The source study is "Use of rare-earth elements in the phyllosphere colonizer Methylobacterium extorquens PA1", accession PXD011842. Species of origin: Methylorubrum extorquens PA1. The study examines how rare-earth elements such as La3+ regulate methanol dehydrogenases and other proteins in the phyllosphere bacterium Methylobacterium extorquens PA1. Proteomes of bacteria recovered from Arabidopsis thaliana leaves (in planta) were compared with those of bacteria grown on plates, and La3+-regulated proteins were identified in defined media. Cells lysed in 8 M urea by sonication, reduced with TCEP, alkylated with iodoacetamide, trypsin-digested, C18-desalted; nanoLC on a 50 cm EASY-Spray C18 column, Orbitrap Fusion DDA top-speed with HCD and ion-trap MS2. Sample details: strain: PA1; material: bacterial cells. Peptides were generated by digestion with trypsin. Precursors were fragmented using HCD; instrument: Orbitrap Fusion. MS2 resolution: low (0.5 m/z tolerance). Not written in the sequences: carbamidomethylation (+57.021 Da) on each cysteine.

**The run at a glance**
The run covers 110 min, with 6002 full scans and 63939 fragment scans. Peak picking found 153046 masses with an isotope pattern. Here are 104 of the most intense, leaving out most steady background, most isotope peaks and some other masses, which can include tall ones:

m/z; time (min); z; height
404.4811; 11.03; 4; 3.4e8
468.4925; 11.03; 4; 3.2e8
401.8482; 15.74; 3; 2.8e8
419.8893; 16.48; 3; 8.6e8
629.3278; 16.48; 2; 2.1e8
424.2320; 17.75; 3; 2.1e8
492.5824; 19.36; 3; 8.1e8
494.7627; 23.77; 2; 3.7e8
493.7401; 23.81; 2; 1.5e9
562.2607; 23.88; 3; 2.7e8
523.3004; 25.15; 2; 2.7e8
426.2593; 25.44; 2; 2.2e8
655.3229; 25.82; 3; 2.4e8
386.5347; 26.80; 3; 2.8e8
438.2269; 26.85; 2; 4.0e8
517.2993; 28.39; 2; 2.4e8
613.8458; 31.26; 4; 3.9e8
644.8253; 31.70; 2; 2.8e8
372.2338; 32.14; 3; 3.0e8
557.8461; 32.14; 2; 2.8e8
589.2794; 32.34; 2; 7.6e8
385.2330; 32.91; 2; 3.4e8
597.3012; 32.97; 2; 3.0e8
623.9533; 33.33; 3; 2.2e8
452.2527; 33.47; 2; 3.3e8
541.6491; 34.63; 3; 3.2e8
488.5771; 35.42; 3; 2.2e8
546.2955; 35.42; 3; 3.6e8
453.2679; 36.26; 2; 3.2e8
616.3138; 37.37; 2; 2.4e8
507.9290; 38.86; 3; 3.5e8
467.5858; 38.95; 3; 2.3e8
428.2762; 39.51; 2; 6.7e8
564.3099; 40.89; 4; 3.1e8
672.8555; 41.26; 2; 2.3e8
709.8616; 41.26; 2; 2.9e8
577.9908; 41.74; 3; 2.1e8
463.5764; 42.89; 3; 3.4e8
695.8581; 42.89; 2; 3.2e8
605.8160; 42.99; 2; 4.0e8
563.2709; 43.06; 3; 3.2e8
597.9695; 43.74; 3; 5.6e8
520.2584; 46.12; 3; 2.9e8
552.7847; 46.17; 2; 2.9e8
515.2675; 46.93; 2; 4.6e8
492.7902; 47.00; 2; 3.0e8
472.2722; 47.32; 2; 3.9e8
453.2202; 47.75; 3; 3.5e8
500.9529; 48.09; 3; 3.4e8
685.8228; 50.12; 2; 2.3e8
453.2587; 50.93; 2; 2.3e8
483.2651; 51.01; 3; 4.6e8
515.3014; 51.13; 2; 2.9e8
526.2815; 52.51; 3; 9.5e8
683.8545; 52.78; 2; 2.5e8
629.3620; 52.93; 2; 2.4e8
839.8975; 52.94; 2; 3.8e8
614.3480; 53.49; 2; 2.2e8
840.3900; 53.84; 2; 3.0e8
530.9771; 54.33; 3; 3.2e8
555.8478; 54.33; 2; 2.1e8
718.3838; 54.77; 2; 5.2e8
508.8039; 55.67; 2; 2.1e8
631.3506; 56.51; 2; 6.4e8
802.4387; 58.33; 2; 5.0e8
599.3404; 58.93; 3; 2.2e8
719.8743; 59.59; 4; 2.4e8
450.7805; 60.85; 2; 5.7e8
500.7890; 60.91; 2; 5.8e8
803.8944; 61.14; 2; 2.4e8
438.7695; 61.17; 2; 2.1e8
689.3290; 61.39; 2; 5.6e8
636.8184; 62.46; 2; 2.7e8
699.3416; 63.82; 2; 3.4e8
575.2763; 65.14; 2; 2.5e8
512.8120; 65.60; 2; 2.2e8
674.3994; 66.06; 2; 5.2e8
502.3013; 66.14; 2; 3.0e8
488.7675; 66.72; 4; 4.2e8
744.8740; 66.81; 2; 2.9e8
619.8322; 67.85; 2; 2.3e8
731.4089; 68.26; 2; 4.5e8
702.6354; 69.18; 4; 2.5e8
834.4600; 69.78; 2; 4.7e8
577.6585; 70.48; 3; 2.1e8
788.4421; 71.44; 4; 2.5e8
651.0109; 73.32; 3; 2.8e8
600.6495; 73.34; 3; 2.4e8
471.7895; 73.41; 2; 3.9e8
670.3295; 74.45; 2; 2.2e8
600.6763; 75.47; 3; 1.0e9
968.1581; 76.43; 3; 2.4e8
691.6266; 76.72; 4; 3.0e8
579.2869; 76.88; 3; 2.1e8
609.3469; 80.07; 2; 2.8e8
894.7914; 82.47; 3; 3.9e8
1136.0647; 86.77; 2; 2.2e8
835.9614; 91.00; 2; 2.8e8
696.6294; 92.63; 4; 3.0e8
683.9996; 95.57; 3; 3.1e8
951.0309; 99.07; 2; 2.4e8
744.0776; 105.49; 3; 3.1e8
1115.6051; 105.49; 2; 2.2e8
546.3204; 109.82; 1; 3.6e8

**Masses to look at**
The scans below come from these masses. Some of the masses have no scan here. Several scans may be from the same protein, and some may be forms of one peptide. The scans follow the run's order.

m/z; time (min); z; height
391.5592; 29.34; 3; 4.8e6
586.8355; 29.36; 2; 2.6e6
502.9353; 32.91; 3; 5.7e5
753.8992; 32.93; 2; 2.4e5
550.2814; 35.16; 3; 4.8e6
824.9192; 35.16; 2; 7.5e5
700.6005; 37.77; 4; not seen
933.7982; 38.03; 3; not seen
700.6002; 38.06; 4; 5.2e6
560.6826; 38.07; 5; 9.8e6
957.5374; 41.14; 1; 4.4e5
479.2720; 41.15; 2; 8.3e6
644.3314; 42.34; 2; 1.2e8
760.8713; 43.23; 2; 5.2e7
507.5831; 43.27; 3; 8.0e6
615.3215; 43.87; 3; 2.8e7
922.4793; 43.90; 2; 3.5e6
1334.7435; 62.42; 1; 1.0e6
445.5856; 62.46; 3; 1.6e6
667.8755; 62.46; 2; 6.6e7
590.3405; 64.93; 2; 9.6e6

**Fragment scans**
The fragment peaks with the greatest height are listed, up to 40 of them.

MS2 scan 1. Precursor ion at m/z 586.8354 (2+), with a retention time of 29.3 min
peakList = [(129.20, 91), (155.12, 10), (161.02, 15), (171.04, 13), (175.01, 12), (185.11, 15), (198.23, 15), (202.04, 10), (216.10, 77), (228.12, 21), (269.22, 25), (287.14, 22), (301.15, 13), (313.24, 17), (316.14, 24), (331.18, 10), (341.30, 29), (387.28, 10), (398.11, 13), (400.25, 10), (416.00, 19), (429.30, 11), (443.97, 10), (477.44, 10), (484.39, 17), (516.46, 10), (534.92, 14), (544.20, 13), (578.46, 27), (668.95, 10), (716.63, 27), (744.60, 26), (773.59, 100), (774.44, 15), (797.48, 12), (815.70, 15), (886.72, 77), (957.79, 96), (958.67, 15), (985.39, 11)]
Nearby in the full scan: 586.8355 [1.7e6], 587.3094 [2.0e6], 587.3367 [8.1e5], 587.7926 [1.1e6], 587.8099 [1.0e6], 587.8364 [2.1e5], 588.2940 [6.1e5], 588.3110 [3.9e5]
Fragment assignments: 198.23 is b(2)-H2O; 216.10 is b(2); 269.22 is b(3)-H2O; 287.14 is b(3); 387.28 is y(3) or y(7)^2+; 400.25 is b(4); 516.46 is y(4); 716.63 is y(6); 773.59 is y(7); 774.44 is y(7) 13C; 886.72 is y(8); 957.79 is y(9); 958.67 is y(9) 13C
Peptide call: SKALGEAEVLR
Reliability: high
Close rivals: none found
Protein: Putative NADH dehydrogenase (Ubiquinone) 1 alpha subcomplex (TK0001_4682, A0A2N9AVD7, Methylorubrum extorquens)

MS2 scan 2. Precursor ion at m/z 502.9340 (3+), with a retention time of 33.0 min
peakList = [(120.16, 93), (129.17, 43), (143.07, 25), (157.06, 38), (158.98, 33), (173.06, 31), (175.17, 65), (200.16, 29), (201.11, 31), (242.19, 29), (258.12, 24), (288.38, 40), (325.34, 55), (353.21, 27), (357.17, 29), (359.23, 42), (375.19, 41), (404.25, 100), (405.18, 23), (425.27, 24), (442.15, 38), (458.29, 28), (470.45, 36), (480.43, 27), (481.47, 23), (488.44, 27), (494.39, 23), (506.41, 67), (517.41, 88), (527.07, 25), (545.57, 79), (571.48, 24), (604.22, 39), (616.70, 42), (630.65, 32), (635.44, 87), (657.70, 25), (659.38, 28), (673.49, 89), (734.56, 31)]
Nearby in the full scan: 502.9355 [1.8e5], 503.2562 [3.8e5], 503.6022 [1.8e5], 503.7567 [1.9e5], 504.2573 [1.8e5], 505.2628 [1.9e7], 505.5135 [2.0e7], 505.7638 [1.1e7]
Fragment assignments: 120.16 is imm. F; 175.17 is y(1); 353.21 is b(6)^2+; 359.23 is y(3); 425.27 is y(12)^3+; 458.29 is b(4)-H2O; 488.44 is y(4); 545.57 is y(5); 673.49 is y(7)
Peptide call: FSKLQTEGAGEIAR
Reliability: high
Close rivals: none found
Protein: Putative NADH dehydrogenase (Ubiquinone) 1 alpha subcomplex (TK0001_4682, A0A2N9AVD7, Methylorubrum extorquens)

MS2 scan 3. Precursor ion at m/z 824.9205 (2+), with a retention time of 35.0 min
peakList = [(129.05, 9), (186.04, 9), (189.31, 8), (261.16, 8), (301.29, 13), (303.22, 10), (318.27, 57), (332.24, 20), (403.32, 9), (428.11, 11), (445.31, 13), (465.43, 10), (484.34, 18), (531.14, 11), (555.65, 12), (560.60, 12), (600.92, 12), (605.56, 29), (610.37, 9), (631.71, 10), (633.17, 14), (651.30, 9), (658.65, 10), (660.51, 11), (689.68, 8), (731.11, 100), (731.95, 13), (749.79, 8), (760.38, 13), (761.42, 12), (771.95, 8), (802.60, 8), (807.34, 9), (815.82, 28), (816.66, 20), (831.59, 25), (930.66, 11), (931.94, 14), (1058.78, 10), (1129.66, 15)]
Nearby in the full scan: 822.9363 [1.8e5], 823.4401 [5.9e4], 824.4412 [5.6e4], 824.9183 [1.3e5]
Fragment assignments: 189.31 is b(2); 303.22 is y(2); 445.31 is y(4); 560.60 is y(5); 600.92 is y(12)^2+; 689.68 is y(6); 731.11 is y(14)^2+; 760.38 is y(7); 831.59 is y(8); 930.66 is y(9); 1058.78 is y(10); 1129.66 is y(11)
Peptide call: STPYAAQVAAEDAARK
Reliability: high
Close rivals: none found
Protein: Small ribosomal subunit protein uS11 (rpsK, A9W4R7, Methylorubrum extorquens)

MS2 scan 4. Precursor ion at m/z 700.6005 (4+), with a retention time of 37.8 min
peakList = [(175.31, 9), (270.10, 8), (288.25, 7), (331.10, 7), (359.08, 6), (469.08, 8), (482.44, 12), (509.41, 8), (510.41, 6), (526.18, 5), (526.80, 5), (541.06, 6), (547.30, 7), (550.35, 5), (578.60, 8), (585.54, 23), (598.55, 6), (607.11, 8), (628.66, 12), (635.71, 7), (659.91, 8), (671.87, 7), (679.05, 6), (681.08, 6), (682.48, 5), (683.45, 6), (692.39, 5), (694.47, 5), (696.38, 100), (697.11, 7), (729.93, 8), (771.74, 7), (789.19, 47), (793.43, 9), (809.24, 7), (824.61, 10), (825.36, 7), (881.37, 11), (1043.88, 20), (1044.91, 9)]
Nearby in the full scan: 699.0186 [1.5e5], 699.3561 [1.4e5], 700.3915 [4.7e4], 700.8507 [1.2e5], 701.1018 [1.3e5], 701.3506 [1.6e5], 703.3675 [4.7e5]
Fragment assignments: 175.31 is y(1); 270.10 is b(3)-H2O; 288.25 is b(3); 359.08 is b(4); 469.08 is b(5)-H2O; 628.66 is y(11)^2+; 671.87 is y(12)^2+; 789.19 is y(14)^2+; 793.43 is b(9)-H2O or y(7)-NH3; 824.61 is y(15)^2+ or b(24)^3+; 1043.88 is y(19)^2+
Peptide call: GTEAQAGVPDLLAPHSESTQSTHRPGR
Reliability: fairly high
Close rivals: none found
Protein: Putative NADH dehydrogenase (Ubiquinone) 1 alpha subcomplex (TK0001_4682, A0A2N9AVD7, Methylorubrum extorquens)

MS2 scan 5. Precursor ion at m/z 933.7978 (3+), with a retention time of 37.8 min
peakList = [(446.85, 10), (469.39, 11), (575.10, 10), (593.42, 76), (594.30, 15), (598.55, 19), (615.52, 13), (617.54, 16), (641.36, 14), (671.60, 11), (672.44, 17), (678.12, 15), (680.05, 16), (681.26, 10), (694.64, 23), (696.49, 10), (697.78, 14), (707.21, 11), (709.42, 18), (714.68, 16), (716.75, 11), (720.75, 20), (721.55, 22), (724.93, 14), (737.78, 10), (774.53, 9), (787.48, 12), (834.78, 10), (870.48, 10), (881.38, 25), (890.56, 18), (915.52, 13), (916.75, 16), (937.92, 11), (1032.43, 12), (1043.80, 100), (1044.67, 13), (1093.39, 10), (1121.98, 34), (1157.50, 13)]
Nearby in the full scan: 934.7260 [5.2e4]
Fragment assignments: 937.92 is y(17)^2+; 1043.80 is y(19)^2+; 1093.39 is y(20)^2+; 1121.98 is y(21)^2+
Peptide call: GTEAQAGVPDLLAPHSESTQSTHRPGR
Reliability: fairly high
Close rivals: none found
Protein: Putative NADH dehydrogenase (Ubiquinone) 1 alpha subcomplex (TK0001_4682, A0A2N9AVD7, Methylorubrum extorquens)

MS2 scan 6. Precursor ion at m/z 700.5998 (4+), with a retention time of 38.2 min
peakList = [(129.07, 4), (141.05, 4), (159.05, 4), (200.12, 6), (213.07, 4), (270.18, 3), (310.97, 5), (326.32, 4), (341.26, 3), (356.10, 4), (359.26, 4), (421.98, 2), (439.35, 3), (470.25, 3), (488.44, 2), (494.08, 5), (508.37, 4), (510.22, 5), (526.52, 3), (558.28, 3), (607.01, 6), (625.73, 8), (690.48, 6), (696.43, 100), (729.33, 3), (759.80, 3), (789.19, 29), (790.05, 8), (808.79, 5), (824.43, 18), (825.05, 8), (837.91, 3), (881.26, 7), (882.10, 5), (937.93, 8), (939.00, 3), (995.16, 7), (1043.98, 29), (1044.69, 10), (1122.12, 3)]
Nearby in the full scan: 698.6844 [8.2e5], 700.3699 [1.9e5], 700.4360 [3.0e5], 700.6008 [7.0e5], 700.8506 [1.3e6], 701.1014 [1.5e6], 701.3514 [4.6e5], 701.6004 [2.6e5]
The same precursor as scan 4 and at about the same time. Recurring here: that scan's b(4), y(14)^2+ and y(19)^2+.
Fragment assignments: 141.05 is b(2)-H2O; 159.05 is b(2); 270.18 is b(3)-H2O; 341.26 is b(4)-H2O; 359.26 is b(4); 494.08 is y(13)^3+; 558.28 is b(6); 625.73 is y(17)^3+; 789.19 is y(14)^2+; 824.43 is y(15)^2+; 937.93 is y(17)^2+; 995.16 is y(18)^2+; 1043.98 is y(19)^2+
Peptide call: GTEAQAGVPDLLAPHSESTQSTHRPGR
Reliability: high
Close rivals: none found
Protein: Putative NADH dehydrogenase (Ubiquinone) 1 alpha subcomplex (TK0001_4682, A0A2N9AVD7, Methylorubrum extorquens)

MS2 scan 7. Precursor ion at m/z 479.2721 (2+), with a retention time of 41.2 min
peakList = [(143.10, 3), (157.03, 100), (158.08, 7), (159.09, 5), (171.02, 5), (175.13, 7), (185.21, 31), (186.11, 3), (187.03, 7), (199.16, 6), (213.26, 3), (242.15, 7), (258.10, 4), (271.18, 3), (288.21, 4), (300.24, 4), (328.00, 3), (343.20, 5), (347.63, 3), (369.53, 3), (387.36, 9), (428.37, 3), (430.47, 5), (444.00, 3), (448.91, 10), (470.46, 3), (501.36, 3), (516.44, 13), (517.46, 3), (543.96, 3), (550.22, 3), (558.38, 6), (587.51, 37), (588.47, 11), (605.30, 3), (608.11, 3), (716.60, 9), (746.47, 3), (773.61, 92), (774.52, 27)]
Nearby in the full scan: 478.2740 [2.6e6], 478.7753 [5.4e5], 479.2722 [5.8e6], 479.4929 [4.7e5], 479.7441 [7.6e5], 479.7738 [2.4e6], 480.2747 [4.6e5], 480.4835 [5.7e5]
Relative to scan 1, the neutral mass is about 215.13 Da lighter. The peaks in common include that scan's y(4), y(6) and y(7). Shifted by that mass: scan 1's b(4) to 185.21 (b(2) here).
Fragment assignments: 157.03 is a(2) or y(1)-H2O; 175.13 is y(1); 185.21 is b(2); 242.15 is b(3); 271.18 is y(2)-NH3; 288.21 is y(2); 387.36 is y(3); 444.00 is y(8)^2+; 516.44 is y(4); 517.46 is y(4) 13C; 587.51 is y(5); 588.47 is y(5) 13C; 716.60 is y(6); 773.61 is y(7); 774.52 is y(7) 13C
Peptide call: ALGEAEVLR
Reliability: high
Close rivals: none found
Protein: Putative NADH dehydrogenase (Ubiquinone) 1 alpha subcomplex (TK0001_4682, A0A2N9AVD7, Methylorubrum extorquens)

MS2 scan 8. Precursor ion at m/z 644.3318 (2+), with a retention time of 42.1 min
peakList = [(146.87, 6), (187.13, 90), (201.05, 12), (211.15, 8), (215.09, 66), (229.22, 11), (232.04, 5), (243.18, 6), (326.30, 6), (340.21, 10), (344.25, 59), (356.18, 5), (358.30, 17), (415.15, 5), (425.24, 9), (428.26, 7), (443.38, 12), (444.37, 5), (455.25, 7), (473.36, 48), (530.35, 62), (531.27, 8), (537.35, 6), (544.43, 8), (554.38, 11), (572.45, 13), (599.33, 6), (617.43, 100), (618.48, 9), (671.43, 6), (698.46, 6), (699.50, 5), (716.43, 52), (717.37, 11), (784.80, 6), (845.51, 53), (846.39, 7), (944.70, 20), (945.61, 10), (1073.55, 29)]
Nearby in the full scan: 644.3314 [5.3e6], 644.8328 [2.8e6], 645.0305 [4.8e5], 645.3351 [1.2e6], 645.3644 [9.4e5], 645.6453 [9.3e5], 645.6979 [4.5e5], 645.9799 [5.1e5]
Fragment assignments: 187.13 is a(2); 215.09 is b(2); 326.30 is b(3)-H2O; 344.25 is b(3); 358.30 is y(4)-H2O; 425.24 is b(4)-H2O; 443.38 is b(4); 455.25 is y(5)-H2O; 473.36 is y(5); 530.35 is y(6); 531.27 is y(6) 13C; 537.35 is y(11)^2+; 544.43 is a(5); 554.38 is b(5)-H2O; 572.45 is b(5); 599.33 is y(7)-H2O; 617.43 is y(7); 618.48 is y(7) 13C; 671.43 is b(6); 698.46 is y(8)-H2O; 716.43 is y(8); 717.37 is y(8) 13C; 845.51 is y(9); 846.39 is y(9) 13C; 944.70 is y(10); 945.61 is y(10) 13C; 1073.55 is y(11)
Peptide call: TLEVEVSGPGSGR
Reliability: high
Close rivals: none found
Protein: Small ribosomal subunit protein uS11 (rpsK, A9W4R7, Methylorubrum extorquens)

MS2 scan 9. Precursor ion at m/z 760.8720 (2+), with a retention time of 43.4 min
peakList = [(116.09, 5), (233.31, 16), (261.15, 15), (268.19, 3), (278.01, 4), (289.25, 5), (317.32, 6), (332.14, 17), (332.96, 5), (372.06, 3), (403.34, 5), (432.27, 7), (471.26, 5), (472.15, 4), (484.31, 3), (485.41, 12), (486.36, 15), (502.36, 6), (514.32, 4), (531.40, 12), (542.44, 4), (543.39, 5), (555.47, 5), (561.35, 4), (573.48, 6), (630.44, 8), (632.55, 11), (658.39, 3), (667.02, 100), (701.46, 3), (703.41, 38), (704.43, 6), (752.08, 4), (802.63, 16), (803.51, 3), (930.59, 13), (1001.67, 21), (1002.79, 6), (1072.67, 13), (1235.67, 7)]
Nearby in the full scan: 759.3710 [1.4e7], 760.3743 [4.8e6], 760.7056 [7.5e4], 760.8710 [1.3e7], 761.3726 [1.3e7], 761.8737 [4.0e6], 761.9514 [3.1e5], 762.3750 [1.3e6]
Against scan 3, the neutral mass is about 128.10 Da lighter. Shifted by that mass: that scan's y(4) to 317.32 (y(3) here), y(6) to 561.35 (y(5) here), y(7) to 632.55 (y(6) here), y(8) to 703.41 (y(7) here), y(9) to 802.63 (y(8) here).
Fragment assignments: 268.19 is b(3)-H2O; 317.32 is y(3); 502.36 is b(5)-H2O; 543.39 is y(5)-H2O; 561.35 is y(5); 573.48 is b(6)-H2O; 632.55 is y(6); 667.02 is y(13)^2+; 701.46 is b(7)-H2O; 703.41 is y(7); 704.43 is y(7) 13C; 752.08 is parent-H2O^2+; 802.63 is y(8); 803.51 is y(8) 13C; 930.59 is y(9); 1001.67 is y(10); 1002.79 is y(10) 13C; 1072.67 is y(11); 1235.67 is y(12)
Peptide call: STPYAAQVAAEDAAR
Reliability: high
Close rivals: none found
Protein: Small ribosomal subunit protein uS11 (rpsK, A9W4R7, Methylorubrum extorquens)

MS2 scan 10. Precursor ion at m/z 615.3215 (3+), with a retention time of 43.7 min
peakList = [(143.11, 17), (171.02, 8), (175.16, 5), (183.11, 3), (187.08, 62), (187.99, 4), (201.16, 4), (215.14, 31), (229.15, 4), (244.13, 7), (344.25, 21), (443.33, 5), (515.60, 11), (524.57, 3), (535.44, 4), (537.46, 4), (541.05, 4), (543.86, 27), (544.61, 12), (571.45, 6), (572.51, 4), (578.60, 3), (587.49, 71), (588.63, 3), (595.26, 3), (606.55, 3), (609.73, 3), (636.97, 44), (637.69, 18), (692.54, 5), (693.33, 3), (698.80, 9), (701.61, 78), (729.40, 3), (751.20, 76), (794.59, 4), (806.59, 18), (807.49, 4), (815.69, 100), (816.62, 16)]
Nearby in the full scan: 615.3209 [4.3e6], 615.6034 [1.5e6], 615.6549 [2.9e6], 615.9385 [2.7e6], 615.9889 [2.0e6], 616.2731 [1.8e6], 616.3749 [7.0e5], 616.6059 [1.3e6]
Relative to scan 8, the neutral mass is about 556.29 Da heavier. The peaks in common include scan 8's b(2), b(3) and b(4). Shifted by that mass, divided by the ion's charge: that scan's y(11)^2+ to 815.69 (y(16)^2+ here).
Fragment assignments: 175.16 is y(1); 187.08 is a(2); 215.14 is b(2); 344.25 is b(3); 443.33 is b(4); 515.60 is y(10)^2+; 543.86 is y(11)^2+; 587.49 is y(12)^2+; 636.97 is y(13)^2+; 692.54 is y(14)-H2O^2+; 701.61 is y(14)^2+; 751.20 is y(15)^2+; 806.59 is y(16)-H2O^2+; 815.69 is y(16)^2+
Peptide call: TLEVEVSGPGSGRESALR
Reliability: fairly high
Close rivals: none found
Protein: Small ribosomal subunit protein uS11 (rpsK, A9W4R7, Methylorubrum extorquens)

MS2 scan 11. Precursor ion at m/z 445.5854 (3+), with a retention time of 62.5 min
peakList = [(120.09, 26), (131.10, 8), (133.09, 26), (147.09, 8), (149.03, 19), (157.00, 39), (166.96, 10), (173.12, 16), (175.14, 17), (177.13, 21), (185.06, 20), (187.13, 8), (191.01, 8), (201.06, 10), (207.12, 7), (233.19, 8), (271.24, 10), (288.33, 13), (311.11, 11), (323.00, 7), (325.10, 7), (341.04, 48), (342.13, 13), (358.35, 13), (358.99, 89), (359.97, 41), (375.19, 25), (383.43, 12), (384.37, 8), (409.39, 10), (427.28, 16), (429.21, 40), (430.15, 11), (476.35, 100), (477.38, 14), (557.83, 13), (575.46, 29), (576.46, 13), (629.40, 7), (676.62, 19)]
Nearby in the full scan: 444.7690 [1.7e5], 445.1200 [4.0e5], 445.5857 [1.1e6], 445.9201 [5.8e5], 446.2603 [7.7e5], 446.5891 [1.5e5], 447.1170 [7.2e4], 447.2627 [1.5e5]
Fragment assignments: 120.09 is imm. F; 157.00 is a(2) or y(1)-H2O; 175.14 is y(1); 185.06 is b(2); 271.24 is y(2)-NH3; 288.33 is y(2); 358.35 is y(3)-NH3; 375.19 is y(3); 427.28 is a(5); 476.35 is y(4); 477.38 is y(4) 13C; 575.46 is y(5); 576.46 is y(5) 13C; 676.62 is y(6)
Peptide call: ALQAAGFTVTSIR
Reliability: high
Close rivals: none found
Protein: Small ribosomal subunit protein uS11 (rpsK, A9W4R7, Methylorubrum extorquens)

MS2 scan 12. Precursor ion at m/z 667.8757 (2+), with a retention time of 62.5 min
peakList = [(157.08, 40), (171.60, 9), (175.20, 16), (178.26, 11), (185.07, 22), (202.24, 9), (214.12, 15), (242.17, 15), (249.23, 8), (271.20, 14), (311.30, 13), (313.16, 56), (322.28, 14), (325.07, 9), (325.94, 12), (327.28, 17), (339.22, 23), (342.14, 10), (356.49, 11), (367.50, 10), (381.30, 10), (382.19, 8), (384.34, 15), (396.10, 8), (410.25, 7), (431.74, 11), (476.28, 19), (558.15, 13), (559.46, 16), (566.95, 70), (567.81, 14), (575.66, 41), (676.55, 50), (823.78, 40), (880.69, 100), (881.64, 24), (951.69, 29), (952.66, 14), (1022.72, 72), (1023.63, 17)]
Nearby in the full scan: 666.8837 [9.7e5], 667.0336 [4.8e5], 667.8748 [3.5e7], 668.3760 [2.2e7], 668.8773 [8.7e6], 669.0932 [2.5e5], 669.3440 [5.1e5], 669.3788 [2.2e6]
Same neutral mass as scan 11, at another charge and at about the same time. The peaks in common include that scan's b(2), y(1), y(4), y(5) and y(6).
Fragment assignments: 157.08 is a(2) or y(1)-H2O; 175.20 is y(1); 185.07 is b(2); 313.16 is b(3); 356.49 is a(4); 367.50 is b(4)-NH3; 384.34 is b(4); 476.28 is y(4); 575.66 is y(5); 676.55 is y(6); 823.78 is y(7); 880.69 is y(8); 881.64 is y(8) 13C; 951.69 is y(9); 952.66 is y(9) 13C; 1022.72 is y(10); 1023.63 is y(10) 13C
Peptide call: ALQAAGFTVTSIR
Reliability: high
Close rivals: none found
Protein: Small ribosomal subunit protein uS11 (rpsK, A9W4R7, Methylorubrum extorquens)

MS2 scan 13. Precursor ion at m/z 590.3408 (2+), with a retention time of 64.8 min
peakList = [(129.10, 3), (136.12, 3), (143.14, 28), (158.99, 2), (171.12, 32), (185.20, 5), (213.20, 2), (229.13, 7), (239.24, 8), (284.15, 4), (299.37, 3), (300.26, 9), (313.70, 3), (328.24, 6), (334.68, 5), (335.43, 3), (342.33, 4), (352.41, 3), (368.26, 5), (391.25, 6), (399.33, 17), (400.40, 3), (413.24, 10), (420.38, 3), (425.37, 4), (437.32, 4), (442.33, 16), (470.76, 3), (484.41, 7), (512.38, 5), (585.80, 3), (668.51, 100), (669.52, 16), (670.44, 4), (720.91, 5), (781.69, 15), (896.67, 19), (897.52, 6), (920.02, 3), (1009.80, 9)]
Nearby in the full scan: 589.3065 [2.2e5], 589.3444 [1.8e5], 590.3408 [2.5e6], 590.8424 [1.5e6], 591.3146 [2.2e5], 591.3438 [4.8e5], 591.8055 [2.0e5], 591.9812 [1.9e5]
Fragment assignments: 143.14 is a(2); 171.12 is b(2); 229.13 is y(2)-NH3; 284.15 is b(3); 328.24 is y(3)-NH3; 391.25 is y(7)^2+; 399.33 is b(4); 400.40 is b(4) 13C; 425.37 is y(4)-NH3; 442.33 is y(4); 484.41 is a(5); 512.38 is b(5); 668.51 is y(6); 669.52 is y(6) 13C; 781.69 is y(7); 896.67 is y(8); 897.52 is y(8) 13C; 1009.80 is y(9)
Peptide call: AVLDLPEPVAR
Reliability: high
Close rivals: none found
Protein: Putative NADH dehydrogenase (Ubiquinone) 1 alpha subcomplex (TK0001_4682, A0A2N9AVD7, Methylorubrum extorquens)

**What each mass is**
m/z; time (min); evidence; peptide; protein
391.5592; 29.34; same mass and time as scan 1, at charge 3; SKALGEAEVLR; Putative NADH dehydrogenase (Ubiquinone) 1 alpha subcomplex (A0A2N9AVD7)
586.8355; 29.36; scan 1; SKALGEAEVLR; Putative NADH dehydrogenase (Ubiquinone) 1 alpha subcomplex (A0A2N9AVD7)
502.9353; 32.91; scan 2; FSKLQTEGAGEIAR; Putative NADH dehydrogenase (Ubiquinone) 1 alpha subcomplex (A0A2N9AVD7)
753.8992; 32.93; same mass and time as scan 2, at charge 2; FSKLQTEGAGEIAR; Putative NADH dehydrogenase (Ubiquinone) 1 alpha subcomplex (A0A2N9AVD7)
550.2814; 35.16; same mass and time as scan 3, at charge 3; STPYAAQVAAEDAARK; rpsK
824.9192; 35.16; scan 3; STPYAAQVAAEDAARK; rpsK
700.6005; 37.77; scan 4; GTEAQAGVPDLLAPHSESTQSTHRPGR; Putative NADH dehydrogenase (Ubiquinone) 1 alpha subcomplex (A0A2N9AVD7)
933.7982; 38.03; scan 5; GTEAQAGVPDLLAPHSESTQSTHRPGR; Putative NADH dehydrogenase (Ubiquinone) 1 alpha subcomplex (A0A2N9AVD7)
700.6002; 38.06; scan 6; GTEAQAGVPDLLAPHSESTQSTHRPGR; Putative NADH dehydrogenase (Ubiquinone) 1 alpha subcomplex (A0A2N9AVD7)
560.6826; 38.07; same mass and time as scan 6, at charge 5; GTEAQAGVPDLLAPHSESTQSTHRPGR; Putative NADH dehydrogenase (Ubiquinone) 1 alpha subcomplex (A0A2N9AVD7)
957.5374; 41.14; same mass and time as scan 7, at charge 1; ALGEAEVLR; Putative NADH dehydrogenase (Ubiquinone) 1 alpha subcomplex (A0A2N9AVD7)
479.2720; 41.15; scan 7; ALGEAEVLR; Putative NADH dehydrogenase (Ubiquinone) 1 alpha subcomplex (A0A2N9AVD7)
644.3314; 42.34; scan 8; TLEVEVSGPGSGR; rpsK
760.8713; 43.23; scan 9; STPYAAQVAAEDAAR; rpsK
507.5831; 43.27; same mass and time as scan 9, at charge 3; STPYAAQVAAEDAAR; rpsK
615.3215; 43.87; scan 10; TLEVEVSGPGSGRESALR; rpsK
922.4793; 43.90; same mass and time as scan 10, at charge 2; TLEVEVSGPGSGRESALR; rpsK
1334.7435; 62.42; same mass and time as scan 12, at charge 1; ALQAAGFTVTSIR; rpsK
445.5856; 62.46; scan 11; ALQAAGFTVTSIR; rpsK
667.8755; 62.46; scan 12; ALQAAGFTVTSIR; rpsK
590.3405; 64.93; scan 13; AVLDLPEPVAR; Putative NADH dehydrogenase (Ubiquinone) 1 alpha subcomplex (A0A2N9AVD7)

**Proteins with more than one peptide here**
- Scans 1, 2, 4, 5, 6, 7 and 13: 5 peptides of Putative NADH dehydrogenase (Ubiquinone) 1 alpha subcomplex (TK0001_4682, A0A2N9AVD7, Methylorubrum extorquens). These scans cover residues 103-116, 144-154, 249-259 and 339-365 of its 389 residues.
- Scans 3, 8, 9, 10, 11 and 12: 5 peptides of Small ribosomal subunit protein uS11 (rpsK, A9W4R7, Methylorubrum extorquens). These scans cover residues 58-73 and 81-111 of its 129 residues.